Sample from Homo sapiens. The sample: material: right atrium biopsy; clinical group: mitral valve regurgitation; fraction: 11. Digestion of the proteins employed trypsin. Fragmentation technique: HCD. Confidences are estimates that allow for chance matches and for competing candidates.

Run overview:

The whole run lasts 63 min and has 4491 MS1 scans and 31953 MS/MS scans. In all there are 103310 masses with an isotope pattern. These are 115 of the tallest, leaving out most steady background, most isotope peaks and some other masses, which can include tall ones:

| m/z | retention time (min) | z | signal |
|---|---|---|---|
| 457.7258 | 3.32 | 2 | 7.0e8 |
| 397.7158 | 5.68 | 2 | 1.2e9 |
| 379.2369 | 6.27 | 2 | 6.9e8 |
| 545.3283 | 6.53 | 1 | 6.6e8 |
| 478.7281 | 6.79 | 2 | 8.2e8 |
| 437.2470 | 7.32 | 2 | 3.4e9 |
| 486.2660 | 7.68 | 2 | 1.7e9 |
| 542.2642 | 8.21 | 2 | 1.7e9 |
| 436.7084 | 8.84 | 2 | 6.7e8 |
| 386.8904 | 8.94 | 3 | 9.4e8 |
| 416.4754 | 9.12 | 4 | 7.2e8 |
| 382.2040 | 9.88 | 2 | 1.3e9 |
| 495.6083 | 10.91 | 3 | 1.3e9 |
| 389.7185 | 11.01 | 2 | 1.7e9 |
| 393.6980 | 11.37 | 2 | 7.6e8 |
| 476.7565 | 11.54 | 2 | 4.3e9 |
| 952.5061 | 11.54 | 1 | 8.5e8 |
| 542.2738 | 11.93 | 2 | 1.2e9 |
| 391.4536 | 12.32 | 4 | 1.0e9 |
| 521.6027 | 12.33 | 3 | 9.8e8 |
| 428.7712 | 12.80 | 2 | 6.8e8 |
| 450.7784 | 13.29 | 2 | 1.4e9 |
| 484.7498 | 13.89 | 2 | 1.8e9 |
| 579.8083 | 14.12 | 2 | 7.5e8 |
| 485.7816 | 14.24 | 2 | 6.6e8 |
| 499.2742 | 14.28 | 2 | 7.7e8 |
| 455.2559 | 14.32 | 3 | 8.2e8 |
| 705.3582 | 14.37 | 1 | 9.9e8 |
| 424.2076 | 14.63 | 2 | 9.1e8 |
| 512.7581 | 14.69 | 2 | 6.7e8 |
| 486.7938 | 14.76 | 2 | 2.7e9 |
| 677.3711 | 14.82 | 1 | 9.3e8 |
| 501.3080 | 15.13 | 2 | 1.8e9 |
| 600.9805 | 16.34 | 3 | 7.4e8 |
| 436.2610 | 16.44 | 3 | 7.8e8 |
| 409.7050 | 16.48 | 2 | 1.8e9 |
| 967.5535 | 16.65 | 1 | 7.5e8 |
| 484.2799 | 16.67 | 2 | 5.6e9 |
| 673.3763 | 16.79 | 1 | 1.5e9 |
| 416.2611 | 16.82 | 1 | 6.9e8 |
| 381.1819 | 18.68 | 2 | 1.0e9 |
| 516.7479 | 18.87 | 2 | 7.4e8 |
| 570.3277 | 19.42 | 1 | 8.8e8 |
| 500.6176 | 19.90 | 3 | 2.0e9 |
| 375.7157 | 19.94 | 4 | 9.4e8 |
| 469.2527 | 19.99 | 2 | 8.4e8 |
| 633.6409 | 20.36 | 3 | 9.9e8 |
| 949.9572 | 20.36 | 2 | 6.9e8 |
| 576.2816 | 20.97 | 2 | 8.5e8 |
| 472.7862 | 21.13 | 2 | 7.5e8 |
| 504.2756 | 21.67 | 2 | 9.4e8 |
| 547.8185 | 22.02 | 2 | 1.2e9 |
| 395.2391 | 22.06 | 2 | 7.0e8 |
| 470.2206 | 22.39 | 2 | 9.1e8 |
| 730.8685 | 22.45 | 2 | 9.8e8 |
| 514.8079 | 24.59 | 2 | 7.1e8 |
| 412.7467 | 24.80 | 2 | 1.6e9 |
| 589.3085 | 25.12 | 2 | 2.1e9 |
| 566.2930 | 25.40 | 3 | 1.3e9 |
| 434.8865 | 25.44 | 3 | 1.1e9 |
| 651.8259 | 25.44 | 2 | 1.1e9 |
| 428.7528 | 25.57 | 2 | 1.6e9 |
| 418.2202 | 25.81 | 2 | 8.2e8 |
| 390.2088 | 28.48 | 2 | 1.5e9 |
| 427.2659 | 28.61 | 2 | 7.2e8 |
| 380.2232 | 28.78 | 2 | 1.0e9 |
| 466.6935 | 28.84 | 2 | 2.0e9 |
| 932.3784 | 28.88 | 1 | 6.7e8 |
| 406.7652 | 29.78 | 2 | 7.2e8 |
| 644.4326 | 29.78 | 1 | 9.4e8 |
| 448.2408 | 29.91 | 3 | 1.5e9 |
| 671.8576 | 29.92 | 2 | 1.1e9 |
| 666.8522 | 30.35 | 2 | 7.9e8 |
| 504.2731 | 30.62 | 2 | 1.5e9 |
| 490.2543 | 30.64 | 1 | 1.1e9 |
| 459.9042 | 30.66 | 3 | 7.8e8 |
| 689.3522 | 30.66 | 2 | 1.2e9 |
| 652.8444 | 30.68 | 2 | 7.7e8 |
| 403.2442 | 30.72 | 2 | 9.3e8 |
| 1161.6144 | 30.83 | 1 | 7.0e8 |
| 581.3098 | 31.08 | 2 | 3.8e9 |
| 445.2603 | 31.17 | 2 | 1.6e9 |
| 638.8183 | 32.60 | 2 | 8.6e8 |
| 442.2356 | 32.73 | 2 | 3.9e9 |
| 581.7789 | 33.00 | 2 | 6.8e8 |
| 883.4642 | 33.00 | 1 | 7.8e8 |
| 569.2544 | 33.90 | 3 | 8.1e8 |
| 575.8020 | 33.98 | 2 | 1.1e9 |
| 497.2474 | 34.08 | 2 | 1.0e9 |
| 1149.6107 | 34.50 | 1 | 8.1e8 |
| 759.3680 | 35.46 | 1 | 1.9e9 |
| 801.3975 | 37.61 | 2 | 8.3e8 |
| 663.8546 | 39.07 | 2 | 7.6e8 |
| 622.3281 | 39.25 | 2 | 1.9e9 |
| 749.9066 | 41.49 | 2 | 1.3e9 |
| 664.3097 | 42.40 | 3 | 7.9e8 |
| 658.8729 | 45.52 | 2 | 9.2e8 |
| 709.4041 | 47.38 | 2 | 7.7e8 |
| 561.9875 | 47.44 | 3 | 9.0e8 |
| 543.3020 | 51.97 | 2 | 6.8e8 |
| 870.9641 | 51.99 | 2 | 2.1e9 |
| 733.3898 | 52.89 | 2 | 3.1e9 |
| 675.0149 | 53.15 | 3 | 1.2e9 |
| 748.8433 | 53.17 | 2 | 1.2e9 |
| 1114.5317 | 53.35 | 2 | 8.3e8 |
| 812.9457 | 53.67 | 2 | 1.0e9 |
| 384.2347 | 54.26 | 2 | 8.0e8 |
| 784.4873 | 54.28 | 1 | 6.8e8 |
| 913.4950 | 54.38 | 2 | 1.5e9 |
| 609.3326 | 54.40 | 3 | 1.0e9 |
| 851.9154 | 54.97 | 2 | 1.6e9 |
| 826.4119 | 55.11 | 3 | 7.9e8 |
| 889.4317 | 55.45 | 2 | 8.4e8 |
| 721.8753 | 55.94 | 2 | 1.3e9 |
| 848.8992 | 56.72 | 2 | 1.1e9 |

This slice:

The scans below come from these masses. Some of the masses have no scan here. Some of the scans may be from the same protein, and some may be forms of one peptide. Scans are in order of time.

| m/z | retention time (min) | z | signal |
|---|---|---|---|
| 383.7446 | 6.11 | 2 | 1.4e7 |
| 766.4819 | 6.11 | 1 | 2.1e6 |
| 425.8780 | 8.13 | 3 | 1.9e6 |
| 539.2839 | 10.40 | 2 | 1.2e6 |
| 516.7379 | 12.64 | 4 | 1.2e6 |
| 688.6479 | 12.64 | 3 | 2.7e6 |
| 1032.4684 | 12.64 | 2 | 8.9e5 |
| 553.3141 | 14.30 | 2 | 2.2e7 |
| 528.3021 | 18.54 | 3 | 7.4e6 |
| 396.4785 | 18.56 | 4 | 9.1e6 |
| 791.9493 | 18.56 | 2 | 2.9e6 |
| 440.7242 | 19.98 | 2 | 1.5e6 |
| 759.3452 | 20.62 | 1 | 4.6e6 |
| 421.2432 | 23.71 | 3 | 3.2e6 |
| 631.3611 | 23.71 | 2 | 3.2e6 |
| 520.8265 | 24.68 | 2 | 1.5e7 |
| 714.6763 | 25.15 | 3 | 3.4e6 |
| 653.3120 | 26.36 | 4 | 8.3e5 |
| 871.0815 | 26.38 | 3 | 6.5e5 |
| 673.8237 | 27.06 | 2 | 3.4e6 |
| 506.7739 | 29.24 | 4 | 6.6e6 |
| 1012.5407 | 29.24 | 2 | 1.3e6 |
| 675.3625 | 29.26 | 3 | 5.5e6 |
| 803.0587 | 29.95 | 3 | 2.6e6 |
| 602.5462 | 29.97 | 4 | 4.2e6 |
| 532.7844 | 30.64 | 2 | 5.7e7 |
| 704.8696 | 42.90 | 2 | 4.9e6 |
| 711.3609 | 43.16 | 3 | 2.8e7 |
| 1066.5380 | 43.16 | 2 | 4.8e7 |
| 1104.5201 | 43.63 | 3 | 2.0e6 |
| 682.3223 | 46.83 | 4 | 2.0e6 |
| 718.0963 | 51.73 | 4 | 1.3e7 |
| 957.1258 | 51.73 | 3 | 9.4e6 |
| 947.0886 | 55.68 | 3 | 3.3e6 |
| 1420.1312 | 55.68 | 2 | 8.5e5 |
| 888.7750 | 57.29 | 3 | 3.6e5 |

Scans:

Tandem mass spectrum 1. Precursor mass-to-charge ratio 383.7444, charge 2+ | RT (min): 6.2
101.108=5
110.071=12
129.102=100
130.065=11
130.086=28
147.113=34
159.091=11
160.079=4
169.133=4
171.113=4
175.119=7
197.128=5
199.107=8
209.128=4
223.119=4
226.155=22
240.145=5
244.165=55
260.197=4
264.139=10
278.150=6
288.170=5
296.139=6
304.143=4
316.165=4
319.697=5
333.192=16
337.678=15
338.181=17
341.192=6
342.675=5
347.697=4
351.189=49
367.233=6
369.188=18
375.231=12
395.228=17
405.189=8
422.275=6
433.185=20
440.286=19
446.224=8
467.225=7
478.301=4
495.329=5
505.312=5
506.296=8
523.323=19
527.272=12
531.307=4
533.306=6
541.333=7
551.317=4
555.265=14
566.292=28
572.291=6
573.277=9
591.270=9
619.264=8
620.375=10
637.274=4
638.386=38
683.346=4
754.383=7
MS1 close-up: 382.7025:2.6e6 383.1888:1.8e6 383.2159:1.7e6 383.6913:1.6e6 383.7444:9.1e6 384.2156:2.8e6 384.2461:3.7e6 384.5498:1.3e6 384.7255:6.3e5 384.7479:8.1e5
Peak assignments: 147.11 y1; 244.17 y2; 440.29 y4; 541.33 y5; 638.39 y6; 319.70 y6++; 226.16 b2; 523.32 b5; 620.38 b6; 129.10 y1-H2O; 130.09 y1-NH3; 422.28 y4-H2O; 209.13 b2-NH3; 505.31 b5-H2O; 506.30 b5-NH3; 101.11 a1; 495.33 a5; 375.23 prec-NH3++; 395.23 internal-PTPV
Best hit: KPTPVPK (99%)
Protein: Titin (TTN, Q8WZ42)

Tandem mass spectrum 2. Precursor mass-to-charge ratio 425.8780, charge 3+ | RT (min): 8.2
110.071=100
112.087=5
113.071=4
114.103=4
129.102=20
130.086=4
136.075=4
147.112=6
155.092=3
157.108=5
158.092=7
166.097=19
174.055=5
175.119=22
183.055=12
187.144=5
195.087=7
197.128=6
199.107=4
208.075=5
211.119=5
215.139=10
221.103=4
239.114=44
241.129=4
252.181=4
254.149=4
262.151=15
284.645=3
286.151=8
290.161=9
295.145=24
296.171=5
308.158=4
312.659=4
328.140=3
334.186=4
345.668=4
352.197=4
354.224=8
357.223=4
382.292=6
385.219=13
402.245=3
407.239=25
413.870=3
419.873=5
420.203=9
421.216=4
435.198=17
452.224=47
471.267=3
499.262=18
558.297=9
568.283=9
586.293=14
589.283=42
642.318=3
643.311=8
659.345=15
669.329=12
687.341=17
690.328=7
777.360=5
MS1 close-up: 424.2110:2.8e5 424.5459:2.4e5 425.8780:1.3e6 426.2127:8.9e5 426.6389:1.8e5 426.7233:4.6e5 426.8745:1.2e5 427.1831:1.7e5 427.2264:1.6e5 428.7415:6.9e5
Peak assignments: 175.12 y1; 262.15 y2; 452.22 y3; 589.28 y4; 295.15 y4++; 690.33 y5; 345.67 y5++; 777.36 y6; 286.15 b2; 385.22 b3; 499.26 b4; 586.29 b5; 687.34 b6; 157.11 y1-H2O; 158.09 y1-NH3; 435.20 y3-NH3; 241.13 b4-H2O++; 568.28 b5-H2O; 284.65 b5-H2O++; 669.33 b6-H2O; 357.22 a3; 471.27 a4; 558.30 a5; 659.35 a6; 419.87 prec-H2O+++; 420.20 prec-NH3+++; 211.12 internal-TH-CO; 221.10 internal-TH-H2O; 239.11 internal-TH; 328.14 internal-HW(+3.99); 110.07 Imm-H; 112.09 Imm-R-NH3
Best hit: REVNSTHW(+3.99)SR (90%)
Protein: Titin (TTN, Q8WZ42)

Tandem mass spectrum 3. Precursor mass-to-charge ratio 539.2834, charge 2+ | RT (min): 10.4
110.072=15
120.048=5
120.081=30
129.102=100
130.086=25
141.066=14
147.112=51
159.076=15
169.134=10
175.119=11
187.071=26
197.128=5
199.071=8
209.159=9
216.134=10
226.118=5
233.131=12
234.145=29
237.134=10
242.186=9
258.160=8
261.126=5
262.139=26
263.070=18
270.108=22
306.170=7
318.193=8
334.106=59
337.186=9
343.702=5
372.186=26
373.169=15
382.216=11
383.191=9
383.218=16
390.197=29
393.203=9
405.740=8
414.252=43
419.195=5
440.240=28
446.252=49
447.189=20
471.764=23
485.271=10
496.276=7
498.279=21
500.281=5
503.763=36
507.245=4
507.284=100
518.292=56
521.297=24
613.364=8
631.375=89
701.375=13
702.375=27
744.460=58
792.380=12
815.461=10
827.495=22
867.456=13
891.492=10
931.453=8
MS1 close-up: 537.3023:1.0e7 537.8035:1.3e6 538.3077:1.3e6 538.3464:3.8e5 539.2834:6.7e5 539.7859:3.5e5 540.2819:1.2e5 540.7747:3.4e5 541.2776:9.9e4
Peak assignments: 147.11 y1; 262.14 y2; 390.20 y3; 518.29 y4; 631.38 y5; 744.46 y6; 891.49 y7; 446.25 y7++; 503.76 y8++; 187.07 b2; 334.11 b3; 447.19 b4; 931.45 b8; 129.10 y1-H2O; 130.09 y1-NH3; 372.19 y3-H2O; 373.17 y3-NH3; 500.28 y4-H2O; 613.36 y5-H2O; 827.50 y7-CH4SO; 414.25 y7-CH4SO++; 471.76 y8-CH4SO++; 270.11 b3-CH4SO; 383.19 b4-CH4SO; 496.28 b5-CH4SO; 867.46 b8-CH4SO; 159.08 a2; 419.20 a4; 507.28 prec-CH4SO++; 233.13 internal-M(+15.99)I-CO; 242.19 internal-LK; 261.13 internal-M(+15.99)I; 263.07 internal-DM(+15.99); 485.27 internal-LKQD
Best hit: ADM(+15.99)ILKQDK (99%)
Protein: Titin (TTN, Q8WZ42)

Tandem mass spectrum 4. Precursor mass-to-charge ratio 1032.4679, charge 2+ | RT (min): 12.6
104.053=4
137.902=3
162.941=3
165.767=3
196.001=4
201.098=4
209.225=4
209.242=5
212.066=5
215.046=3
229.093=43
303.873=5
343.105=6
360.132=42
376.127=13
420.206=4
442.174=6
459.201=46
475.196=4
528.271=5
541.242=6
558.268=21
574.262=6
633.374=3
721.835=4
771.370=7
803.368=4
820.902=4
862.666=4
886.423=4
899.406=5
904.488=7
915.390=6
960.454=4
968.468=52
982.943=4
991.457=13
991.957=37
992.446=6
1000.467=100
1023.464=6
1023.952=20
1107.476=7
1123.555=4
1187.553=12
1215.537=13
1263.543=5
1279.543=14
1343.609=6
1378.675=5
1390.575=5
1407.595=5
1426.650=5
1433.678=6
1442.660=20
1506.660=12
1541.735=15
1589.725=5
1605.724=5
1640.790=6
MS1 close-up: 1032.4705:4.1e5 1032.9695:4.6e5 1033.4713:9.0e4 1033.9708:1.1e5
Peak assignments: 420.21 y4; 1107.48 y9; 1279.54 y11; 1407.60 y12; 1506.66 y13; 1605.72 y14; 803.37 y14++; 229.09 b2; 360.13 b3; 459.20 b4; 558.27 b5; 915.39 y8-CH4SO; 1215.54 y11-CH4SO; 1390.58 y12-NH3; 1442.66 y13-CH4SO; 1541.74 y14-CH4SO; 771.37 y14-CH4SO++; 1640.79 y15-CH4SO; 212.07 b2-NH3; 343.11 b3-NH3; 442.17 b4-NH3; 541.24 b5-NH3; 201.10 a2; 1000.47 prec-CH4SO++; 1023.46 prec-H2O++; 1023.95 prec-NH3++; 104.05 Imm-M
Best hit: NNMVVVQGDKHQM(+15.99)M(+15.99)SEGK (90%)
Protein: Titin (TTN, Q8WZ42)

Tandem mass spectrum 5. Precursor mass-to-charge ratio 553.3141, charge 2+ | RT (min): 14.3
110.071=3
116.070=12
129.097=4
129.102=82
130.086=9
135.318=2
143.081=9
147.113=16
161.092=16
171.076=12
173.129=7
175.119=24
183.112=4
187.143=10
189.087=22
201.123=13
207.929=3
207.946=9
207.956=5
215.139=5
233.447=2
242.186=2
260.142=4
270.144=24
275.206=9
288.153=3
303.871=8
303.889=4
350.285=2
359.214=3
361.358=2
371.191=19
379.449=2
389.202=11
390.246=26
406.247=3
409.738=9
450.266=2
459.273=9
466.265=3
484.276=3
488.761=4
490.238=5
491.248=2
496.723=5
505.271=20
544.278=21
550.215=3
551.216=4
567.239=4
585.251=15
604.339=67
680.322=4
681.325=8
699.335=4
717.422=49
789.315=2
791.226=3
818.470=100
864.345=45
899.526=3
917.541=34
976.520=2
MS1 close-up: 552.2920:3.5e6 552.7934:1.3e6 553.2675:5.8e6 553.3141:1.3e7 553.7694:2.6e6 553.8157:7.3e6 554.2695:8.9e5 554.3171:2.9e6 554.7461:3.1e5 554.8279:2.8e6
Peak assignments: 175.12 y1; 390.25 y3; 505.27 y4; 604.34 y5; 717.42 y6; 359.21 y6++; 818.47 y7; 409.74 y7++; 917.54 y8; 459.27 y8++; 189.09 b2; 288.15 b3; 389.20 b4; 899.53 y8-H2O; 450.27 y8-H2O++; 171.08 b2-H2O; 270.14 b3-H2O; 371.19 b4-H2O; 484.28 b5-H2O; 161.09 a2; 173.13 internal-TV-CO; 183.11 internal-TV-H2O; 187.14 internal-TI-CO; 201.12 internal-TV; 215.14 internal-TI
Best hit: STVTIVDSKR (99%)
Protein: Titin (TTN, Q8WZ42)

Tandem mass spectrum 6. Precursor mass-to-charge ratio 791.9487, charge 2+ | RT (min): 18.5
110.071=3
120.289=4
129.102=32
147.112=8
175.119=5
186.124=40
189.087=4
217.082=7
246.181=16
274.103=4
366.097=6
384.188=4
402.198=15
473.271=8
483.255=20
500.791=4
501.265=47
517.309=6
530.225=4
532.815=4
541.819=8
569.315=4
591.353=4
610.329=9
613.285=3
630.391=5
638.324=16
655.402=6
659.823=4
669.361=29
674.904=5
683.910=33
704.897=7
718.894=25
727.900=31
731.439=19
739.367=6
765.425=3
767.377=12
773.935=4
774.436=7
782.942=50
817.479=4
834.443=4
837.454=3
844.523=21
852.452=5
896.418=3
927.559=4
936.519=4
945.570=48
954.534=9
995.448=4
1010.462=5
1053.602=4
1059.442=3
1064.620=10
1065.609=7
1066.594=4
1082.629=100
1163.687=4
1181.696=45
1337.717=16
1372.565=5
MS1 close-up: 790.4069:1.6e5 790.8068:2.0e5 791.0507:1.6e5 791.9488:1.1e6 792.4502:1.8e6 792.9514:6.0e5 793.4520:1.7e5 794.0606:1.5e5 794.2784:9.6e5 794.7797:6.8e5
Peak assignments: 147.11 y1; 246.18 y2; 517.31 y4; 630.39 y5; 731.44 y6; 844.52 y7; 945.57 y8; 1082.63 y9; 541.82 y9++; 1181.70 y10; 591.35 y10++; 655.40 y11++; 683.91 y12++; 217.08 b2; 274.10 b3; 402.20 b4; 501.27 b5; 638.32 b6; 739.37 b7; 852.45 b8; 1066.59 b10; 1337.72 b12; 669.36 b12++; 718.89 b13++; 129.10 y1-H2O; 927.56 y8-H2O; 1064.62 y9-H2O; 1065.61 y9-NH3; 532.82 y9-H2O++; 1163.69 y10-H2O; 674.90 y12-H2O++; 384.19 b4-H2O; 483.26 b5-H2O; 834.44 b8-H2O; 189.09 a2; 473.27 a5; 610.33 a6; 782.94 prec-H2O++; 186.12 internal-GK; 110.07 Imm-H
Best hit: SEGKVHTLTLRDVK (99%)
Protein: Titin (TTN, Q8WZ42)

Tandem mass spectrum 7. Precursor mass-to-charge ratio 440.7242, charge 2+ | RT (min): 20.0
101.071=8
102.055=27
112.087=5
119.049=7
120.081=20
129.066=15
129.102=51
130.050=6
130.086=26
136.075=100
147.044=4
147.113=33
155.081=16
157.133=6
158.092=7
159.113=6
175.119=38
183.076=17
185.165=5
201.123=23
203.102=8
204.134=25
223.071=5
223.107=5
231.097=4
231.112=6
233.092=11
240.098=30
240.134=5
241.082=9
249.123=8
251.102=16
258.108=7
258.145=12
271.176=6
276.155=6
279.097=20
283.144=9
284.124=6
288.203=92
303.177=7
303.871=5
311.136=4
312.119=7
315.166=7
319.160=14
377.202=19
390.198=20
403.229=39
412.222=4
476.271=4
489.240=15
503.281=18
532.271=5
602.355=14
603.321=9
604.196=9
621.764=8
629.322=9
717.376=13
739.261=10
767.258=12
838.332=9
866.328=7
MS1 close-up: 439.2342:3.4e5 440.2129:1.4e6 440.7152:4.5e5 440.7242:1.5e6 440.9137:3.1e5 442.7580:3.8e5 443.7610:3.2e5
Peak assignments: 147.11 y1; 204.13 y2; 319.16 y3; 390.20 y4; 503.28 y5; 602.36 y6; 717.38 y7; 279.10 b2; 129.10 y1-H2O; 130.09 y1-NH3; 251.10 a2; 136.08 Imm-Y
Best hit: YDVIADGK (99%)
Protein: Titin (TTN, Q8WZ42)

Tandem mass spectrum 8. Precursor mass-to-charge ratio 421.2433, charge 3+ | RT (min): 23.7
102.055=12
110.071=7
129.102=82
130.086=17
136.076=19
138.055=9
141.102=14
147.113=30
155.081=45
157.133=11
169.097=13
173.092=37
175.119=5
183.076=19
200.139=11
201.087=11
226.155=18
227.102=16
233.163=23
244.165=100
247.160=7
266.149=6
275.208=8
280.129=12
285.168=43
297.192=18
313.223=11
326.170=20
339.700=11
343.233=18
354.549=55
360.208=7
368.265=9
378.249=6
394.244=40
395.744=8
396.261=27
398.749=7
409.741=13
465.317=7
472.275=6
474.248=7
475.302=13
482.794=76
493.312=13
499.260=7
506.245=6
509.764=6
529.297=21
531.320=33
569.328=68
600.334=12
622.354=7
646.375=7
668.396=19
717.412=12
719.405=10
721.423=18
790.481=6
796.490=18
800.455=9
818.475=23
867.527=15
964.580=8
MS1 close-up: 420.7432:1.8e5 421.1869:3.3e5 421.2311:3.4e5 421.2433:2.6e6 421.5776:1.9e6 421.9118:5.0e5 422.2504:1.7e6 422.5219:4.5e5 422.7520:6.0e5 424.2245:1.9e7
Peak assignments: 147.11 y1; 244.17 y2; 343.23 y3; 472.28 y4; 569.33 y5; 285.17 y5++; 668.40 y6; 796.49 y7; 398.75 y7++; 867.53 y8; 964.58 y9; 482.79 y9++; 531.32 y10++; 354.55 y10+++; 201.09 b2; 129.10 y1-H2O; 130.09 y1-NH3; 226.16 y2-H2O; 183.08 b2-H2O; 280.13 b3-H2O; 102.06 a1; 173.09 a2; 141.10 internal-AP-CO; 169.10 internal-AP; 227.10 internal-PE; 266.15 internal-APP; 297.19 internal-PAK; 326.17 internal-VPE; 394.24 internal-PPAK; 396.26 internal-PAKV; 493.31 internal-PPAKV; 622.35 internal-PAKVPE
Best hit: EAPPAKVPEVPK (99%)
Protein: Titin (TTN, Q8WZ42)
Likely interfering peptide: KAITDAAM(+15.99)M(+15.99)AEELKK (4+), giving 200.14 b2; 275.21 y2; 313.22 b3; 529.30 b5; 600.33 b6; 646.38 y5; 717.41 y6

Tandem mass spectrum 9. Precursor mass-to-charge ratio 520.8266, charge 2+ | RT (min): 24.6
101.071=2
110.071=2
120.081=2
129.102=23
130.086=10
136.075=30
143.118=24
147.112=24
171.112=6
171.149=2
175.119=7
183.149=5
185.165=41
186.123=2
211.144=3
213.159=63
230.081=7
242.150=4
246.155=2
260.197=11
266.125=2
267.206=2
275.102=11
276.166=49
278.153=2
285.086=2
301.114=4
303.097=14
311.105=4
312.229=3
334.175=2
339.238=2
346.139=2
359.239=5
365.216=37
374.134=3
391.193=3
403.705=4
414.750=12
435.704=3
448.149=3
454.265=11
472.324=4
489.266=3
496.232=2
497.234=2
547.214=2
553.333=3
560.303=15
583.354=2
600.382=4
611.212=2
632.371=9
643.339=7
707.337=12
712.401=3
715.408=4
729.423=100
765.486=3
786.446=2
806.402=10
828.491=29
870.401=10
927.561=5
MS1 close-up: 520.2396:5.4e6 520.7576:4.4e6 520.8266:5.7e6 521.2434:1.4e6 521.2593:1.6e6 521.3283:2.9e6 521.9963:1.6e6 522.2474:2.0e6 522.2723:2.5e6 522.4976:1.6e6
Peak assignments: 175.12 y1; 276.17 y2; 391.19 y3; 632.37 y5; 729.42 y6; 365.22 y6++; 828.49 y7; 414.75 y7++; 927.56 y8; 213.16 b2; 312.23 b3; 765.49 b7; 712.40 y6-NH3; 185.17 a2; 183.15 internal-PL-CO; 211.14 internal-PL; 339.24 internal-PLK; 454.27 internal-PLKD
Best hit: IVVPLKDTR (99%)
Protein: Titin (TTN, Q8WZ42)
Likely interfering peptide: GKTEQQTADQLLAR (3+), giving 186.12 b2; 246.16 y2; 359.24 y3; 472.32 y4; 600.38 y5; 715.41 y6; 786.45 y7

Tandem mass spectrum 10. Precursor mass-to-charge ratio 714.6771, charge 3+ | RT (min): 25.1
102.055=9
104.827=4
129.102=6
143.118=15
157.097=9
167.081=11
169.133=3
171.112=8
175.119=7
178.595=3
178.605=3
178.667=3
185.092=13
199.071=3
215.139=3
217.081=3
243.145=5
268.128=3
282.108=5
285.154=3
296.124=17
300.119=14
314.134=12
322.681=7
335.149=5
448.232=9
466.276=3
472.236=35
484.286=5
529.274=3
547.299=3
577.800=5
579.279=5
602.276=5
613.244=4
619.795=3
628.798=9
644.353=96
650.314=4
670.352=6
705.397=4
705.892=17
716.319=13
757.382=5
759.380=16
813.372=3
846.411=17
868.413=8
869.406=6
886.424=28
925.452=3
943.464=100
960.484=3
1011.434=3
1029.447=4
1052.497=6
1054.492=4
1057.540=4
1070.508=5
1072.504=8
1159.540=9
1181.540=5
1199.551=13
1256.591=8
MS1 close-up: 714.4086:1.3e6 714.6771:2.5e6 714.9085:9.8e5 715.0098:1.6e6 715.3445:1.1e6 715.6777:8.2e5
Peak assignments: 175.12 y1; 335.15 y2; 448.23 y3; 547.30 y4; 644.35 y5; 322.68 y5++; 759.38 y6; 846.41 y7; 943.46 y8; 472.24 y8++; 1072.50 y9; 1159.54 y10; 1256.59 y11; 628.80 y11++; 171.11 b2; 285.15 b3; 484.29 b5; 670.35 b7; 757.38 b8; 886.42 b9; 1070.51 b11; 1199.55 b12; 925.45 y8-H2O; 1054.49 y9-H2O; 619.80 y11-H2O++; 268.13 b3-NH3; 466.28 b5-H2O; 868.41 b9-H2O; 869.41 b9-NH3; 1052.50 b11-H2O; 1181.54 b12-H2O; 143.12 a2; 157.10 internal-PS-CO; 167.08 internal-PS-H2O; 185.09 internal-PS; 199.07 internal-ES-H2O; 217.08 internal-ES; 243.15 internal-NK; 282.11 internal-PSD-H2O; 296.12 internal-SEP-H2O; 300.12 internal-PSD; 314.13 internal-SEP; 613.24 internal-PSEPSD; 102.06 Imm-E
Best hit: AVNKAGESEPSEPSDPVLC(+57.02)R (99%)
Protein: Titin (TTN, Q8WZ42)

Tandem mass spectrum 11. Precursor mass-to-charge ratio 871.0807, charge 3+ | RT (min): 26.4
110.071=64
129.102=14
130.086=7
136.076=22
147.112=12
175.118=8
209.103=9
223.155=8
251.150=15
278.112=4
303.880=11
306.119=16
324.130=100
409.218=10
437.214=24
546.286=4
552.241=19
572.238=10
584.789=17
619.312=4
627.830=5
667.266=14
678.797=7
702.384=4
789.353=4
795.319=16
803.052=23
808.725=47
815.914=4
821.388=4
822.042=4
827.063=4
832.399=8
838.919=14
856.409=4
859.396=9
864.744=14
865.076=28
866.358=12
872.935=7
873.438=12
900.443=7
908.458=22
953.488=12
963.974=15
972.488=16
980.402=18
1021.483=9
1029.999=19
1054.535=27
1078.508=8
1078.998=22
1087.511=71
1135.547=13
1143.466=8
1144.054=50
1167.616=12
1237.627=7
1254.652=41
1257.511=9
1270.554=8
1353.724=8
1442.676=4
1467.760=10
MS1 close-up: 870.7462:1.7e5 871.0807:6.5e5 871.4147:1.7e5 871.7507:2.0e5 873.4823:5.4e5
Peak assignments: 147.11 y1; 546.29 y5; 702.38 y6; 953.49 y8; 1054.54 y9; 1167.62 y10; 1254.65 y11; 627.83 y11++; 1353.72 y12; 1467.76 y13; 815.91 y14++; 872.94 y15++; 908.46 y16++; 972.49 y17++; 1030.00 y18++; 1087.51 y19++; 1144.05 y20++; 808.73 y21+++; 832.40 y22+++; 324.13 b3; 437.21 b4; 552.24 b5; 667.27 b6; 795.32 b7; 866.36 b8; 980.40 b9; 1143.47 b10; 572.24 b10++; 1257.51 b11; 678.80 b12++; 129.10 y1-H2O; 130.09 y1-NH3; 1237.63 y11-NH3; 619.31 y11-NH3++; 963.97 y17-NH3++; 1021.48 y18-NH3++; 1078.51 y19-H2O++; 1079.00 y19-NH3++; 1135.55 y20-NH3++; 306.12 b3-H2O; 409.22 a4; 864.74 prec-H2O+++; 865.08 prec-NH3+++; 209.10 internal-AH; 223.16 internal-HL-CO; 251.15 internal-HL; 278.11 internal-NY; 110.07 Imm-H; 136.08 Imm-Y; 873.44 y15++ 13C
Best hit: DAHLDDQANYNVSLTNHRGENVK picked at isotope +1 (99%)
Protein: Titin (TTN, Q8WZ42)

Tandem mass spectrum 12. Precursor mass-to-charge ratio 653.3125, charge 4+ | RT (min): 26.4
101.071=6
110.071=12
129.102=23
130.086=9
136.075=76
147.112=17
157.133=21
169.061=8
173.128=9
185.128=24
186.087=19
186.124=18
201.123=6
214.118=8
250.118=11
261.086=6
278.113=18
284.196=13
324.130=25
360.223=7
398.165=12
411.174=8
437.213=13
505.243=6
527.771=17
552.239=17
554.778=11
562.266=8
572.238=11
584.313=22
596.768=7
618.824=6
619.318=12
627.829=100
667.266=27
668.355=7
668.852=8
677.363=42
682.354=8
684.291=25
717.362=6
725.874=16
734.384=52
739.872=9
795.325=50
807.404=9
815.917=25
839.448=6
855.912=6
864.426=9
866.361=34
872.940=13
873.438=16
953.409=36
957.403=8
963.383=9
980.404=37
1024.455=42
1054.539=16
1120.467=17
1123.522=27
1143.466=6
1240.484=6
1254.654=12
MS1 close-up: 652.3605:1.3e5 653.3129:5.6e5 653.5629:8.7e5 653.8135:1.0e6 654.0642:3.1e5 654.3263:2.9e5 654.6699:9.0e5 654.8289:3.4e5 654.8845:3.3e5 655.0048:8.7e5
Peak assignments: 147.11 y1; 360.22 y3; 839.45 y7; 1054.54 y9; 527.77 y9++; 584.31 y10++; 1254.65 y11; 627.83 y11++; 677.36 y12++; 734.38 y13++; 815.92 y14++; 872.94 y15++; 324.13 b3; 437.21 b4; 552.24 b5; 667.27 b6; 795.33 b7; 398.17 b7++; 866.36 b8; 980.40 b9; 1143.47 b10; 572.24 b10++; 129.10 y1-H2O; 130.09 y1-NH3; 618.82 y11-H2O++; 619.32 y11-NH3++; 668.36 y12-H2O++; 668.85 y12-NH3++; 725.87 y13-NH3++; 807.40 y14-NH3++; 864.43 y15-NH3++; 169.06 b2-H2O; 963.38 b9-NH3; 1240.48 b11-NH3; 1024.46 b18-NH3++; 173.13 internal-SL-CO; 186.09 internal-AN; 186.12 internal-NV-CO; 201.12 internal-SL; 214.12 internal-NV; 250.12 internal-NY-CO; 278.11 internal-NY; 101.07 Imm-Q; 110.07 Imm-H; 136.08 Imm-Y; 873.44 y15++ 13C
Best hit: DAHLDDQANYNVSLTNHRGENVK (99%)
Protein: Titin (TTN, Q8WZ42)

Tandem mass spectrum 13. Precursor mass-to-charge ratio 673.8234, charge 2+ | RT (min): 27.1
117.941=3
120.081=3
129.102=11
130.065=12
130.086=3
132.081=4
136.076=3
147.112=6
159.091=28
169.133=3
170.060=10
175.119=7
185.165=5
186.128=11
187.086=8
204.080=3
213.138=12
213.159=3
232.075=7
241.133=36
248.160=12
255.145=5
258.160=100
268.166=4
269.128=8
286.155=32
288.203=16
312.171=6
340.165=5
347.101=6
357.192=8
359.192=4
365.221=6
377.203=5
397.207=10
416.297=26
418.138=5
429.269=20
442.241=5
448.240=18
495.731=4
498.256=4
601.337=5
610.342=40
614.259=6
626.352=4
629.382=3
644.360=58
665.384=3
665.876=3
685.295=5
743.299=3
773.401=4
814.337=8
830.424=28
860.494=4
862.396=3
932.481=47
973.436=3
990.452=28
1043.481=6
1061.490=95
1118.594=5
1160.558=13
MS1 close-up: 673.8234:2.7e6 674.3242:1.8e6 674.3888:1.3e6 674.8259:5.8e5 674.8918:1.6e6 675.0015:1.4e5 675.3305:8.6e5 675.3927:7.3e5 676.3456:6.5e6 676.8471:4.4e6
Peak assignments: 147.11 y1; 248.16 y2; 377.20 y3; 448.24 y4; 644.36 y6; 773.40 y7; 830.42 y8; 990.45 y9; 495.73 y9++; 1061.49 y10; 1160.56 y11; 286.16 b2; 357.19 b3; 129.10 y1-H2O; 130.09 y1-NH3; 359.19 y3-H2O; 626.35 y6-H2O; 973.44 y9-NH3; 1043.48 y10-H2O; 258.16 a2; 204.08 internal-AC(+57.02)-CO; 232.08 internal-AC(+57.02); 268.17 internal-PVA; 347.10 internal-C(+57.02)GE; 397.21 internal-EPVA; 418.14 internal-AC(+57.02)GE; 498.26 internal-PVAET; 159.09 Imm-W
Best hit: WVAC(+57.02)GEPVAETK (99%)
Protein: Titin (TTN, Q8WZ42)

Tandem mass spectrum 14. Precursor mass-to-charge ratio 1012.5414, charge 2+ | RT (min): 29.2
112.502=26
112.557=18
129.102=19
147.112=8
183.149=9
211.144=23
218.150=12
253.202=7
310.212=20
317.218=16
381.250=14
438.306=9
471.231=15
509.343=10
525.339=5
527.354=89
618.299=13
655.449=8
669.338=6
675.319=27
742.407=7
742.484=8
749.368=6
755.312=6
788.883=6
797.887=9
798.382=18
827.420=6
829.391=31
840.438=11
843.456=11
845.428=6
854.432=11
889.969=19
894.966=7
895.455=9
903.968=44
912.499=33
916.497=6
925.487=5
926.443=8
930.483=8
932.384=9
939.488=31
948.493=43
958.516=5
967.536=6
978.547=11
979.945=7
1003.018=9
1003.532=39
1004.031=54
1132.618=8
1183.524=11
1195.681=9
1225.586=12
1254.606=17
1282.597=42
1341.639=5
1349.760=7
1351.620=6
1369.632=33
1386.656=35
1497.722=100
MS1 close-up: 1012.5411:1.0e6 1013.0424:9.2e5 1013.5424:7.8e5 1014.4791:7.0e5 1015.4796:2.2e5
Peak assignments: 147.11 y1; 218.15 y2; 317.22 y3; 527.35 y5; 655.45 y6; 742.48 y7; 1195.68 y11; 1349.76 y13; 912.50 y17++; 471.23 b4; 618.30 b5; 675.32 b6; 829.39 b8; 926.44 b9; 1183.52 b11; 1282.60 b12; 1369.63 b13; 1497.72 b14; 749.37 b14++; 797.89 b15++; 854.43 b16++; 903.97 b17++; 939.49 b18++; 129.10 y1-H2O; 1351.62 b13-H2O; 788.88 b15-H2O++; 845.43 b16-H2O++; 894.97 b17-H2O++; 895.46 b17-NH3++; 930.48 b18-H2O++; 1254.61 a12; 1341.64 a13; 1003.53 prec-H2O++; 1004.03 prec-NH3++; 183.15 internal-PL-CO; 211.14 internal-PL; 310.21 internal-PLV; 381.25 internal-PLVA; 438.31 internal-KPLV; 669.34 internal-PPC(+57.02)VSK
Best hit: AENRFGPGPPC(+57.02)VSKPLVAK (99%)
Protein: Titin (TTN, Q8WZ42)

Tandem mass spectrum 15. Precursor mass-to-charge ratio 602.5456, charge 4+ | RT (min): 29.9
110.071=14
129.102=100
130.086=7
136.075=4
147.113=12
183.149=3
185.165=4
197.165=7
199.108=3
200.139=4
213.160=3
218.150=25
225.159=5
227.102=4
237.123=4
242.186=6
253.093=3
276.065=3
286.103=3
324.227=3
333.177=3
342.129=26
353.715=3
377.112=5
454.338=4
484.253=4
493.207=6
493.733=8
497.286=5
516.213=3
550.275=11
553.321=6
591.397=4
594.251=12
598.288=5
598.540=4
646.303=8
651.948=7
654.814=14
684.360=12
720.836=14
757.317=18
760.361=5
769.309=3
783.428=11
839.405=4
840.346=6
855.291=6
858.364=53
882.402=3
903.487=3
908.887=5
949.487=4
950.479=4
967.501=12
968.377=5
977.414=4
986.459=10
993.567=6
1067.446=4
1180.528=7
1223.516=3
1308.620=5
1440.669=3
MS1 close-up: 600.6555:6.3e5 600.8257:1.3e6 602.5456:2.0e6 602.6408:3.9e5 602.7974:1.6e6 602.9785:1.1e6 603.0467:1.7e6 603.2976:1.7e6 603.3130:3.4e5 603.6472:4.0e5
Peak assignments: 147.11 y1; 218.15 y2; 333.18 y3; 493.21 y4; 594.25 y5; 757.32 y6; 858.36 y7; 986.46 y8; 493.73 y8++; 550.28 y9++; 1440.67 y12; 720.84 y12++; 908.89 y15++; 977.41 y16++; 651.95 y16+++; 760.36 y19+++; 242.19 b2; 454.34 b4; 591.40 b5; 353.72 b6++; 967.50 b8; 484.25 b8++; 1308.62 b11; 654.81 b11++; 129.10 y1-H2O; 130.09 y1-NH3; 200.14 y2-H2O; 840.35 y7-H2O; 225.16 b2-NH3; 324.23 b3-NH3; 949.49 b8-H2O; 950.48 b8-NH3; 646.30 b11-NH3++; 598.29 prec-NH3++++; 185.17 internal-LV-CO; 199.11 internal-TP; 213.16 internal-LV; 227.10 internal-PE; 253.09 internal-HD; 276.07 internal-DC(+57.02); 342.13 internal-PED; 377.11 internal-DC(+57.02)T; 684.36 internal-PEDIKT; 110.07 Imm-H; 136.08 Imm-Y; 598.54 prec-NH3++++ 13C
Best hit: KLVIHDC(+57.02)TPEDIKTYTC(+57.02)DAK (99%)
Protein: Titin (TTN, Q8WZ42)

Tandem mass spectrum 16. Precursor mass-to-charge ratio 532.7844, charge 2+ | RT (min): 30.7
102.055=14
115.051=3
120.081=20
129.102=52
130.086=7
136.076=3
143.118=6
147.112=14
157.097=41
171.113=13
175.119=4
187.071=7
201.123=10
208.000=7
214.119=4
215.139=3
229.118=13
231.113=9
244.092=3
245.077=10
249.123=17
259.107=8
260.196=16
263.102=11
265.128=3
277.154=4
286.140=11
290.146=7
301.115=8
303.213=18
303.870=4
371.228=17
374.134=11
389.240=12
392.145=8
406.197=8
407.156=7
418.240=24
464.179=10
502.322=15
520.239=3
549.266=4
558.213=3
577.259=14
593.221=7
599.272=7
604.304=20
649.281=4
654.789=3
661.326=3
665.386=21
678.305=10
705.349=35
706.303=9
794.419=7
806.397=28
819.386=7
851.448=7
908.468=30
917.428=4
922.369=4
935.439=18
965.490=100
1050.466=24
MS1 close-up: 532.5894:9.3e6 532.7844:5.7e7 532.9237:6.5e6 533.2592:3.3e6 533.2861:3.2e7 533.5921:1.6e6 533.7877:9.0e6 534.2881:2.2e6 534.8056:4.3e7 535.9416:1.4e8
Peak assignments: 147.11 y1; 260.20 y2; 389.24 y3; 502.32 y4; 665.39 y5; 851.45 y7; 908.47 y8; 965.49 y9; 157.10 b2; 214.12 b3; 130.09 y1-NH3; 371.23 y3-H2O; 129.10 a2; 115.05 internal-GG; 187.07 internal-GE; 244.09 internal-GGE; 277.15 internal-YI; 301.12 internal-GGGE; 406.20 internal-EYI; 407.16 internal-GGEY; 102.06 Imm-E; 136.08 Imm-Y
Best hit: VGGGEYIELK (99%)
Protein: Titin (TTN, Q8WZ42)
Likely interfering peptide: LGVEFDETTADDRK (3+), giving 171.11 b2; 303.21 y2; 418.24 y3; 604.30 y5; 705.35 y6; 806.40 y7; 935.44 y8; 1050.47 y9

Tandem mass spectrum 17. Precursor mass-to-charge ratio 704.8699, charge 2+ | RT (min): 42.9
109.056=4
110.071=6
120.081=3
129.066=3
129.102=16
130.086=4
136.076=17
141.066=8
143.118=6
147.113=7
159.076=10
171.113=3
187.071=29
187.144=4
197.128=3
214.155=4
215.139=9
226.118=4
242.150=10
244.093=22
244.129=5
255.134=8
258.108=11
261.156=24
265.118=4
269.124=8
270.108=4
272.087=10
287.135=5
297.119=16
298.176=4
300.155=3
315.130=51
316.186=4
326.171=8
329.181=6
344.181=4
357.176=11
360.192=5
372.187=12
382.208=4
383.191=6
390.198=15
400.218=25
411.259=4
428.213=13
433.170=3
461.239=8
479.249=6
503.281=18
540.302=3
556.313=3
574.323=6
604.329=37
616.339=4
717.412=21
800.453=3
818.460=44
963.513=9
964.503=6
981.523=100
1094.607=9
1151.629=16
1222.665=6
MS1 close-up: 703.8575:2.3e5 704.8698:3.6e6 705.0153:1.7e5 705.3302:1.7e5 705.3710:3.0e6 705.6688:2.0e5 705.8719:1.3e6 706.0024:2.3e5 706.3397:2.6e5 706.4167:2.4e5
Peak assignments: 147.11 y1; 261.16 y2; 390.20 y3; 503.28 y4; 604.33 y5; 717.41 y6; 818.46 y7; 981.52 y8; 1094.61 y9; 1151.63 y10; 1222.67 y11; 187.07 b2; 258.11 b3; 315.13 b4; 428.21 b5; 129.10 y1-H2O; 130.09 y1-NH3; 244.13 y2-NH3; 372.19 y3-H2O; 800.45 y7-H2O; 963.51 y8-H2O; 964.50 y8-NH3; 297.12 b4-H2O; 159.08 a2; 287.14 a4; 400.22 a5; 129.07 internal-AG; 143.12 internal-GI-CO; 171.11 internal-GI; 187.14 internal-TI-CO; 197.13 internal-TI-H2O; 215.14 internal-TI; 242.15 internal-AGI; 244.09 internal-EN; 265.12 internal-YT; 298.18 internal-TIT-H2O; 316.19 internal-TIT; 326.17 internal-TLE-H2O; 344.18 internal-TLE; 357.18 internal-LEN; 479.25 internal-YTIT; 136.08 Imm-Y
Best hit: ADAGIYTITLENK (99%)
Protein: Titin (TTN, Q8WZ42)

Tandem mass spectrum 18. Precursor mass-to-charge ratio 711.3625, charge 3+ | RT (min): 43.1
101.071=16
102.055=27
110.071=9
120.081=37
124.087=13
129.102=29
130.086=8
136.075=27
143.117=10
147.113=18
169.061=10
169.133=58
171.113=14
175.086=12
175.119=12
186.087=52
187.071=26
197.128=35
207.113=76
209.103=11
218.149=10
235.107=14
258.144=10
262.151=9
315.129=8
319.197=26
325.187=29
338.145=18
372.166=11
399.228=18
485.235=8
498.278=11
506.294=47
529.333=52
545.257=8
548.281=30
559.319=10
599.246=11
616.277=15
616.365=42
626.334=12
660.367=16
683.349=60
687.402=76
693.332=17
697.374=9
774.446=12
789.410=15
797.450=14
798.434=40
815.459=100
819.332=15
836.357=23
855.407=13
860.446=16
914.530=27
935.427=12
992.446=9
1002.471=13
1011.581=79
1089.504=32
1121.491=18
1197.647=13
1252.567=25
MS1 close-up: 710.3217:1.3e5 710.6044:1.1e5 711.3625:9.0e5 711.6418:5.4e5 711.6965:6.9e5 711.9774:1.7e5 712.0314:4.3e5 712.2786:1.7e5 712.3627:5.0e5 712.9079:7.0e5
Peak assignments: 147.11 y1; 218.15 y2; 319.20 y3; 529.33 y5; 616.37 y6; 687.40 y7; 815.46 y8; 914.53 y9; 1011.58 y10; 506.29 y10++; 1197.65 y12; 171.11 b2; 485.24 b5; 616.28 b6; 836.36 b8; 935.43 b9; 992.45 b10; 1121.49 b11; 129.10 y1-H2O; 130.09 y1-NH3; 797.45 y8-H2O; 798.43 y8-NH3; 399.23 y8-H2O++; 599.25 b6-NH3; 819.33 b8-NH3; 143.12 a2; 169.06 internal-GE-H2O; 169.13 internal-PV-CO; 187.07 internal-GE; 197.13 internal-PV; 315.13 internal-AEN; 325.19 internal-PVQ; 101.07 Imm-Q; 102.06 Imm-E; 136.08 Imm-Y
Best hit: VAAENMYGVGEPVQASPITAK (99%)
Protein: Titin (TTN, Q8WZ42)

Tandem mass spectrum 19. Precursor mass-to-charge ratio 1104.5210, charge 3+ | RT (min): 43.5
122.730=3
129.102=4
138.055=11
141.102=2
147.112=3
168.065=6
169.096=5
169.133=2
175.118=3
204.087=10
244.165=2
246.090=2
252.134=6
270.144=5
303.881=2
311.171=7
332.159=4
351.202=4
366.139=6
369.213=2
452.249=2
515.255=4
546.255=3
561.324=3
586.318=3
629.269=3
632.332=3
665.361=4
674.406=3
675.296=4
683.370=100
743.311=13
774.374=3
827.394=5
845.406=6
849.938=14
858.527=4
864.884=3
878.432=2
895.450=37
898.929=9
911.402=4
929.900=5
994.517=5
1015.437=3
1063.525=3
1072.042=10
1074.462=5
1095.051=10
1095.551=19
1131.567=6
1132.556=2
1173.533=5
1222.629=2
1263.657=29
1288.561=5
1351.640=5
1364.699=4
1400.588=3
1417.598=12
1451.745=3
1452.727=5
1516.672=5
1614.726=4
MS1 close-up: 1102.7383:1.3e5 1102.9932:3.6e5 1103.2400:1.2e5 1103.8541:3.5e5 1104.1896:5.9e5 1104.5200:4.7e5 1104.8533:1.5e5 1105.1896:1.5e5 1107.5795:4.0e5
Peak assignments: 147.11 y1; 586.32 y5; 683.37 y6; 895.45 y8; 994.52 y9; 1263.66 y12; 632.33 y12++; 1364.70 y13; 1451.75 y14; 743.31 b7; 911.40 b9; 1074.46 b10; 1173.53 b11; 1288.56 b12; 1417.60 b13; 929.90 b17++; 129.10 y1-H2O; 665.36 y6-H2O; 878.43 y8-NH3; 1400.59 b13-NH3; 1015.44 b19-NH3++; 141.10 internal-PA-CO; 169.10 internal-PA; 246.09 internal-NM; 252.13 internal-TPA-H2O; 270.14 internal-TPA; 311.17 internal-PVN; 332.16 internal-PAY; 369.21 internal-PATV; 546.26 internal-PAYVD; 675.30 internal-PAYVDE
Best hit: NKC(+57.02)GPGEPAYVDEPVNMSTPATVPDPPENVK picked at isotope +2 (98%)
Protein: Titin (TTN, Q8WZ42)

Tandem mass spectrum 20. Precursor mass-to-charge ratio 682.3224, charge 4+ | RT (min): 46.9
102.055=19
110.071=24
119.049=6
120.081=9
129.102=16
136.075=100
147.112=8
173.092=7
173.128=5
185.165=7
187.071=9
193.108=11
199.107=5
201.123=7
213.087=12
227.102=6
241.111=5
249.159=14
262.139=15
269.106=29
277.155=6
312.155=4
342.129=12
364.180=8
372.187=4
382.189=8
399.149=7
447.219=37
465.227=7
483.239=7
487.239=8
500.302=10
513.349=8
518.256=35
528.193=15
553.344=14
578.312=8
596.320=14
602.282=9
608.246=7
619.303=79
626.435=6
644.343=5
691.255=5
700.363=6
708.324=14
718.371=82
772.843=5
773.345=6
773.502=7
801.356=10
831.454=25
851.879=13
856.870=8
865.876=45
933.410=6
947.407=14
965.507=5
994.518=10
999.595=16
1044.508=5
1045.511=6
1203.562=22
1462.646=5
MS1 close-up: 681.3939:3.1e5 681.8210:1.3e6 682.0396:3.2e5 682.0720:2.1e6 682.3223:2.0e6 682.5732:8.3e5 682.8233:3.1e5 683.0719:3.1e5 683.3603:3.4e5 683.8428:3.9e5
Peak assignments: 147.11 y1; 262.14 y2; 447.22 y4; 518.26 y5; 619.30 y6; 718.37 y7; 831.45 y8; 994.52 y9; 269.11 b2; 382.19 b3; 483.24 b4; 596.32 b5; 1203.56 b10; 602.28 b10++; 708.32 b12++; 772.84 b13++; 801.36 b14++; 865.88 b15++; 947.41 b16++; 129.10 y1-H2O; 372.19 y3-H2O; 700.36 y7-H2O; 364.18 b3-H2O; 465.23 b4-H2O; 578.31 b5-H2O; 856.87 b15-H2O++; 241.11 a2; 173.09 internal-TA; 173.13 internal-VT-CO; 187.07 internal-EG; 201.12 internal-VT; 213.09 internal-PD; 249.16 internal-YI-CO; 277.16 internal-YI; 342.13 internal-PDE; 399.15 internal-PDEG; 528.19 internal-PDEGE; 691.26 internal-PDEGEY; 102.06 Imm-E; 110.07 Imm-H; 120.08 Imm-F; 136.08 Imm-Y; 773.35 b13++ 13C
Best hit: HMLTIKDC(+57.02)GFPDEGEYIVTAGQDK picked at isotope +2 (99%)
Protein: Titin (TTN, Q8WZ42)

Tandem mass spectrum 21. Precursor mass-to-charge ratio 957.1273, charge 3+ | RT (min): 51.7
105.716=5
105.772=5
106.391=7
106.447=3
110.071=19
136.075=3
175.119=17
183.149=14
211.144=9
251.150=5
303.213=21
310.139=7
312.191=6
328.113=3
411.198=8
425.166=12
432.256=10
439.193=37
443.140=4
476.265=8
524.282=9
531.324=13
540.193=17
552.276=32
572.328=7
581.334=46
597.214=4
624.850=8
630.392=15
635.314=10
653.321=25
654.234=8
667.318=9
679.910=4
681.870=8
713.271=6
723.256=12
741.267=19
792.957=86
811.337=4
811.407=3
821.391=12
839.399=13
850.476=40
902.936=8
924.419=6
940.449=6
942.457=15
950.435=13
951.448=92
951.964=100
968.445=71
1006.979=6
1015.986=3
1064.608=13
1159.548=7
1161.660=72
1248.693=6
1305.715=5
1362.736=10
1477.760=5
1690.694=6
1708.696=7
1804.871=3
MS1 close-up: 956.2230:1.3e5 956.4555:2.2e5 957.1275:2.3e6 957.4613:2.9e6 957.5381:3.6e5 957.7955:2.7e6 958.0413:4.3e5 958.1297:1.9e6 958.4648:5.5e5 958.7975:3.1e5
Peak assignments: 175.12 y1; 303.21 y2; 432.26 y3; 531.32 y4; 630.39 y5; 850.48 y7; 476.27 y8++; 1064.61 y9; 1161.66 y10; 581.33 y10++; 1248.69 y11; 624.85 y11++; 1305.72 y12; 1362.74 y13; 681.87 y13++; 1477.76 y14; 1804.87 y17; 902.94 y17++; 1015.99 y19++; 1159.55 y21++; 439.19 b4; 552.28 b5; 653.32 b6; 839.40 b7; 968.45 b8; 811.34 b15++; 1708.70 b16; 572.33 y10-H2O++; 942.46 y18-H2O++; 1006.98 y19-H2O++; 635.31 b6-H2O; 821.39 b7-H2O; 411.20 b7-H2O++; 950.44 b8-H2O; 1690.69 b16-H2O; 524.28 a5; 811.41 a7; 940.45 a8; 183.15 internal-PL-CO; 211.14 internal-PL; 251.15 internal-HL; 310.14 internal-PPD; 312.19 internal-PLT; 328.11 internal-PDD; 425.17 internal-PPDD; 443.14 internal-PDDD; 540.19 internal-PPDDD; 597.21 internal-PPDDDG; 110.07 Imm-H; 136.08 Imm-Y
Best hit: DSVHLTWEPPDDDGGSPLTGYVVEKR (99%)
Protein: Titin (TTN, Q8WZ42)

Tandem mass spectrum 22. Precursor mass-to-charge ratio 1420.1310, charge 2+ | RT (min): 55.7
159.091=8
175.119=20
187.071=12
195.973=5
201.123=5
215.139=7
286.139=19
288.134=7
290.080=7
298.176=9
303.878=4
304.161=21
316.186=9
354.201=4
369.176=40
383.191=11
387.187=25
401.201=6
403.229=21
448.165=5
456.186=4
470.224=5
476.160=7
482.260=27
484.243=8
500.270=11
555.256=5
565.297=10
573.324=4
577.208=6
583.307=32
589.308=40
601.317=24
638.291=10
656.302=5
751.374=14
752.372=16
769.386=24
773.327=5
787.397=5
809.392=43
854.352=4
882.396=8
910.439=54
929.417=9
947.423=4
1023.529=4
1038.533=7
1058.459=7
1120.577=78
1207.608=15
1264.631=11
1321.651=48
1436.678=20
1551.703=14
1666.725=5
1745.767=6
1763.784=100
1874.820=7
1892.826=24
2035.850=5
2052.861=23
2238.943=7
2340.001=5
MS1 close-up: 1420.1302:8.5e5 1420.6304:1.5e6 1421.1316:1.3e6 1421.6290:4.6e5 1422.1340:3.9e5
Peak assignments: 175.12 y1; 304.16 y2; 403.23 y3; 589.31 y4; 752.37 y5; 809.39 y6; 910.44 y7; 1023.53 y8; 1120.58 y9; 1207.61 y10; 1264.63 y11; 1321.65 y12; 1436.68 y13; 1551.70 y14; 1666.73 y15; 1763.78 y16; 882.40 y16++; 1892.83 y17; 2052.86 y18; 2238.94 y19; 2340.00 y20; 187.07 b2; 286.14 b3; 387.19 b4; 500.27 b5; 601.32 b6; 787.40 b7; 947.42 b8; 1745.77 y16-H2O; 1874.82 y17-H2O; 369.18 b4-H2O; 482.26 b5-H2O; 583.31 b6-H2O; 769.39 b7-H2O; 929.42 b8-H2O; 1058.46 b9-H2O; 573.32 a6; 201.12 internal-VT; 215.14 internal-TL; 288.13 internal-TW; 290.08 internal-C(+57.02)E; 298.18 internal-SPI; 316.19 internal-TLT; 448.17 internal-TWC(+57.02); 476.16 internal-WC(+57.02)E; 577.21 internal-TWC(+57.02)E; 159.09 Imm-W
Best hit: DAVTLTWC(+57.02)EPDDDGGSPITGYWVER (99%)
Protein: Titin (TTN, Q8WZ42)

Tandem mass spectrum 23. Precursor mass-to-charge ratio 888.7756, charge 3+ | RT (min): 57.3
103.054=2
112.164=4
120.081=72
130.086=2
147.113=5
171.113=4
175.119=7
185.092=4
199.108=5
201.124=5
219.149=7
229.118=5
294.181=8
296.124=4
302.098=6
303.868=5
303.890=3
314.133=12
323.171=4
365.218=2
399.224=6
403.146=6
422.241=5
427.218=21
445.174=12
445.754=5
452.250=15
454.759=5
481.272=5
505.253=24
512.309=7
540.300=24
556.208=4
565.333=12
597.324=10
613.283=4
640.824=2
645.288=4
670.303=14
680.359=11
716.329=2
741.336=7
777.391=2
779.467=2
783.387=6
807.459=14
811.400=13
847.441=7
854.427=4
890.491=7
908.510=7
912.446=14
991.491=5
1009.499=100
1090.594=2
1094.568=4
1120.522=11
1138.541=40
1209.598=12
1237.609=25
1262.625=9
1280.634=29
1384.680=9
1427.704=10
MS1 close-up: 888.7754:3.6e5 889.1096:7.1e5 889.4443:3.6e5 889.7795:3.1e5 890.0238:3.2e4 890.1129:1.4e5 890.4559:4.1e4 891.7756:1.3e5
Peak assignments: 147.11 y1; 294.18 y2; 365.22 y3; 452.25 y4; 565.33 y5; 680.36 y6; 811.40 y7; 912.45 y8; 1009.50 y9; 505.25 y9++; 1138.54 y10; 1237.61 y11; 1384.68 y12; 185.09 b2; 314.13 b3; 427.22 b4; 540.30 b5; 597.32 b6; 807.46 b8; 908.51 b9; 1094.57 b11; 1209.60 b12; 1280.63 b13; 1427.70 b14; 130.09 y1-NH3; 991.49 y9-H2O; 1120.52 y10-H2O; 296.12 b3-H2O; 890.49 b9-H2O; 1262.63 b13-H2O; 399.22 a4; 512.31 a5; 779.47 a8; 171.11 internal-LG; 199.11 internal-PT; 201.12 internal-LS; 229.12 internal-VE; 302.10 internal-ADD; 403.15 internal-TADD; 445.17 internal-PTMD; 613.28 internal-PLTADD; 645.29 internal-PTMDLS; 120.08 Imm-F
Best hit: PSEILGPLTADDAFVEPTMDLSAFK (99%)
Protein: Titin (TTN, Q8WZ42)

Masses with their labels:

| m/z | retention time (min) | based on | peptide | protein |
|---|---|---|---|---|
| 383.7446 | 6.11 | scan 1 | KPTPVPK | TTN |
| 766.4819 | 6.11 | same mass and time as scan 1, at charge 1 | KPTPVPK | TTN |
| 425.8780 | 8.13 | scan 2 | REVNSTHW(+3.99)SR | TTN |
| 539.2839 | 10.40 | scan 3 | ADM(+15.99)ILKQDK | TTN |
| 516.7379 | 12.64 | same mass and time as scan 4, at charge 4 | NNMVVVQGDKHQM(+15.99)M(+15.99)SEGK | TTN |
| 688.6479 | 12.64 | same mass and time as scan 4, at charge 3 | NNMVVVQGDKHQM(+15.99)M(+15.99)SEGK | TTN |
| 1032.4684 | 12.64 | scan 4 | NNMVVVQGDKHQM(+15.99)M(+15.99)SEGK | TTN |
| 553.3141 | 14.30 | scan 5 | STVTIVDSKR | TTN |
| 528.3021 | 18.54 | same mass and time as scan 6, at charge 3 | SEGKVHTLTLRDVK | TTN |
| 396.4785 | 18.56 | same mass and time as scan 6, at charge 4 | SEGKVHTLTLRDVK | TTN |
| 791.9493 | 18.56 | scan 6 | SEGKVHTLTLRDVK | TTN |
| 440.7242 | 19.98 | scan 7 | YDVIADGK | TTN |
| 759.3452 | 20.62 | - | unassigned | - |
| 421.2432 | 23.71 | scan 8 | EAPPAKVPEVPK | TTN |
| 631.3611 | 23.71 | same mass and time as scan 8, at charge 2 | EAPPAKVPEVPK | TTN |
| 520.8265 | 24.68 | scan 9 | IVVPLKDTR | TTN |
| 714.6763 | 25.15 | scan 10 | AVNKAGESEPSEPSDPVLC(+57.02)R | TTN |
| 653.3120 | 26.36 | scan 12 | DAHLDDQANYNVSLTNHRGENVK | TTN |
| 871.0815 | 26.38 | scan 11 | DAHLDDQANYNVSLTNHRGENVK picked at isotope +1 | TTN |
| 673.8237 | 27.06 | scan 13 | WVAC(+57.02)GEPVAETK | TTN |
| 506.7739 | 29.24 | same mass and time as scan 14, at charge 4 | AENRFGPGPPC(+57.02)VSKPLVAK | TTN |
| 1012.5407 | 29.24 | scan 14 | AENRFGPGPPC(+57.02)VSKPLVAK | TTN |
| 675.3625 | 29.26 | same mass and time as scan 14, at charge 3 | AENRFGPGPPC(+57.02)VSKPLVAK | TTN |
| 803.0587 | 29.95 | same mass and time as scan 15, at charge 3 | KLVIHDC(+57.02)TPEDIKTYTC(+57.02)DAK | TTN |
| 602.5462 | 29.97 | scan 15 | KLVIHDC(+57.02)TPEDIKTYTC(+57.02)DAK | TTN |
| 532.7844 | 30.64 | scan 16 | VGGGEYIELK | TTN |
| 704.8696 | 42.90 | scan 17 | ADAGIYTITLENK | TTN |
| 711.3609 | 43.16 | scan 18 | VAAENMYGVGEPVQASPITAK | TTN |
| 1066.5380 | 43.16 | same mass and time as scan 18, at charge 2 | VAAENMYGVGEPVQASPITAK | TTN |
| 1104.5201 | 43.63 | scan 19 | NKC(+57.02)GPGEPAYVDEPVNMSTPATVPDPPENVK picked at isotope +2 | TTN |
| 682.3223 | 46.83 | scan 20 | HMLTIKDC(+57.02)GFPDEGEYIVTAGQDK picked at isotope +2 | TTN |
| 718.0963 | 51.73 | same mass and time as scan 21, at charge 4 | DSVHLTWEPPDDDGGSPLTGYVVEKR | TTN |
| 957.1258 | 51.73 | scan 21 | DSVHLTWEPPDDDGGSPLTGYVVEKR | TTN |
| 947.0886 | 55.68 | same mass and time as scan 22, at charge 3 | DAVTLTWC(+57.02)EPDDDGGSPITGYWVER | TTN |
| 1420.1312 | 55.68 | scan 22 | DAVTLTWC(+57.02)EPDDDGGSPITGYWVER | TTN |
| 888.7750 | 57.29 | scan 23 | PSEILGPLTADDAFVEPTMDLSAFK | TTN |

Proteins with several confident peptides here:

- Scans 1, 2, 3, 4, 5, 6, 7, 8, 9, 10, 11, 12, 13, 14, 15, 16, 17, 18, 19, 20, 21, 22 and 23: 22 peptides of Titin (TTN, Q8WZ42). These scans cover residues 10899-10910, 11000-11006, 13172-13185, 13267-13286, 13524-13531, 13569-13577, 13627-13649, 13715-13738, 13874-13891, 14304-14328, 14429-14454, 14492-14522, 14561-14572, 14654-14662, 14673-14682, 14784-14804, 14824-14848, 14986-15005, 15379-15391, 15486-15495, 15806-15824 and 15868-15877 of its 34350 residues.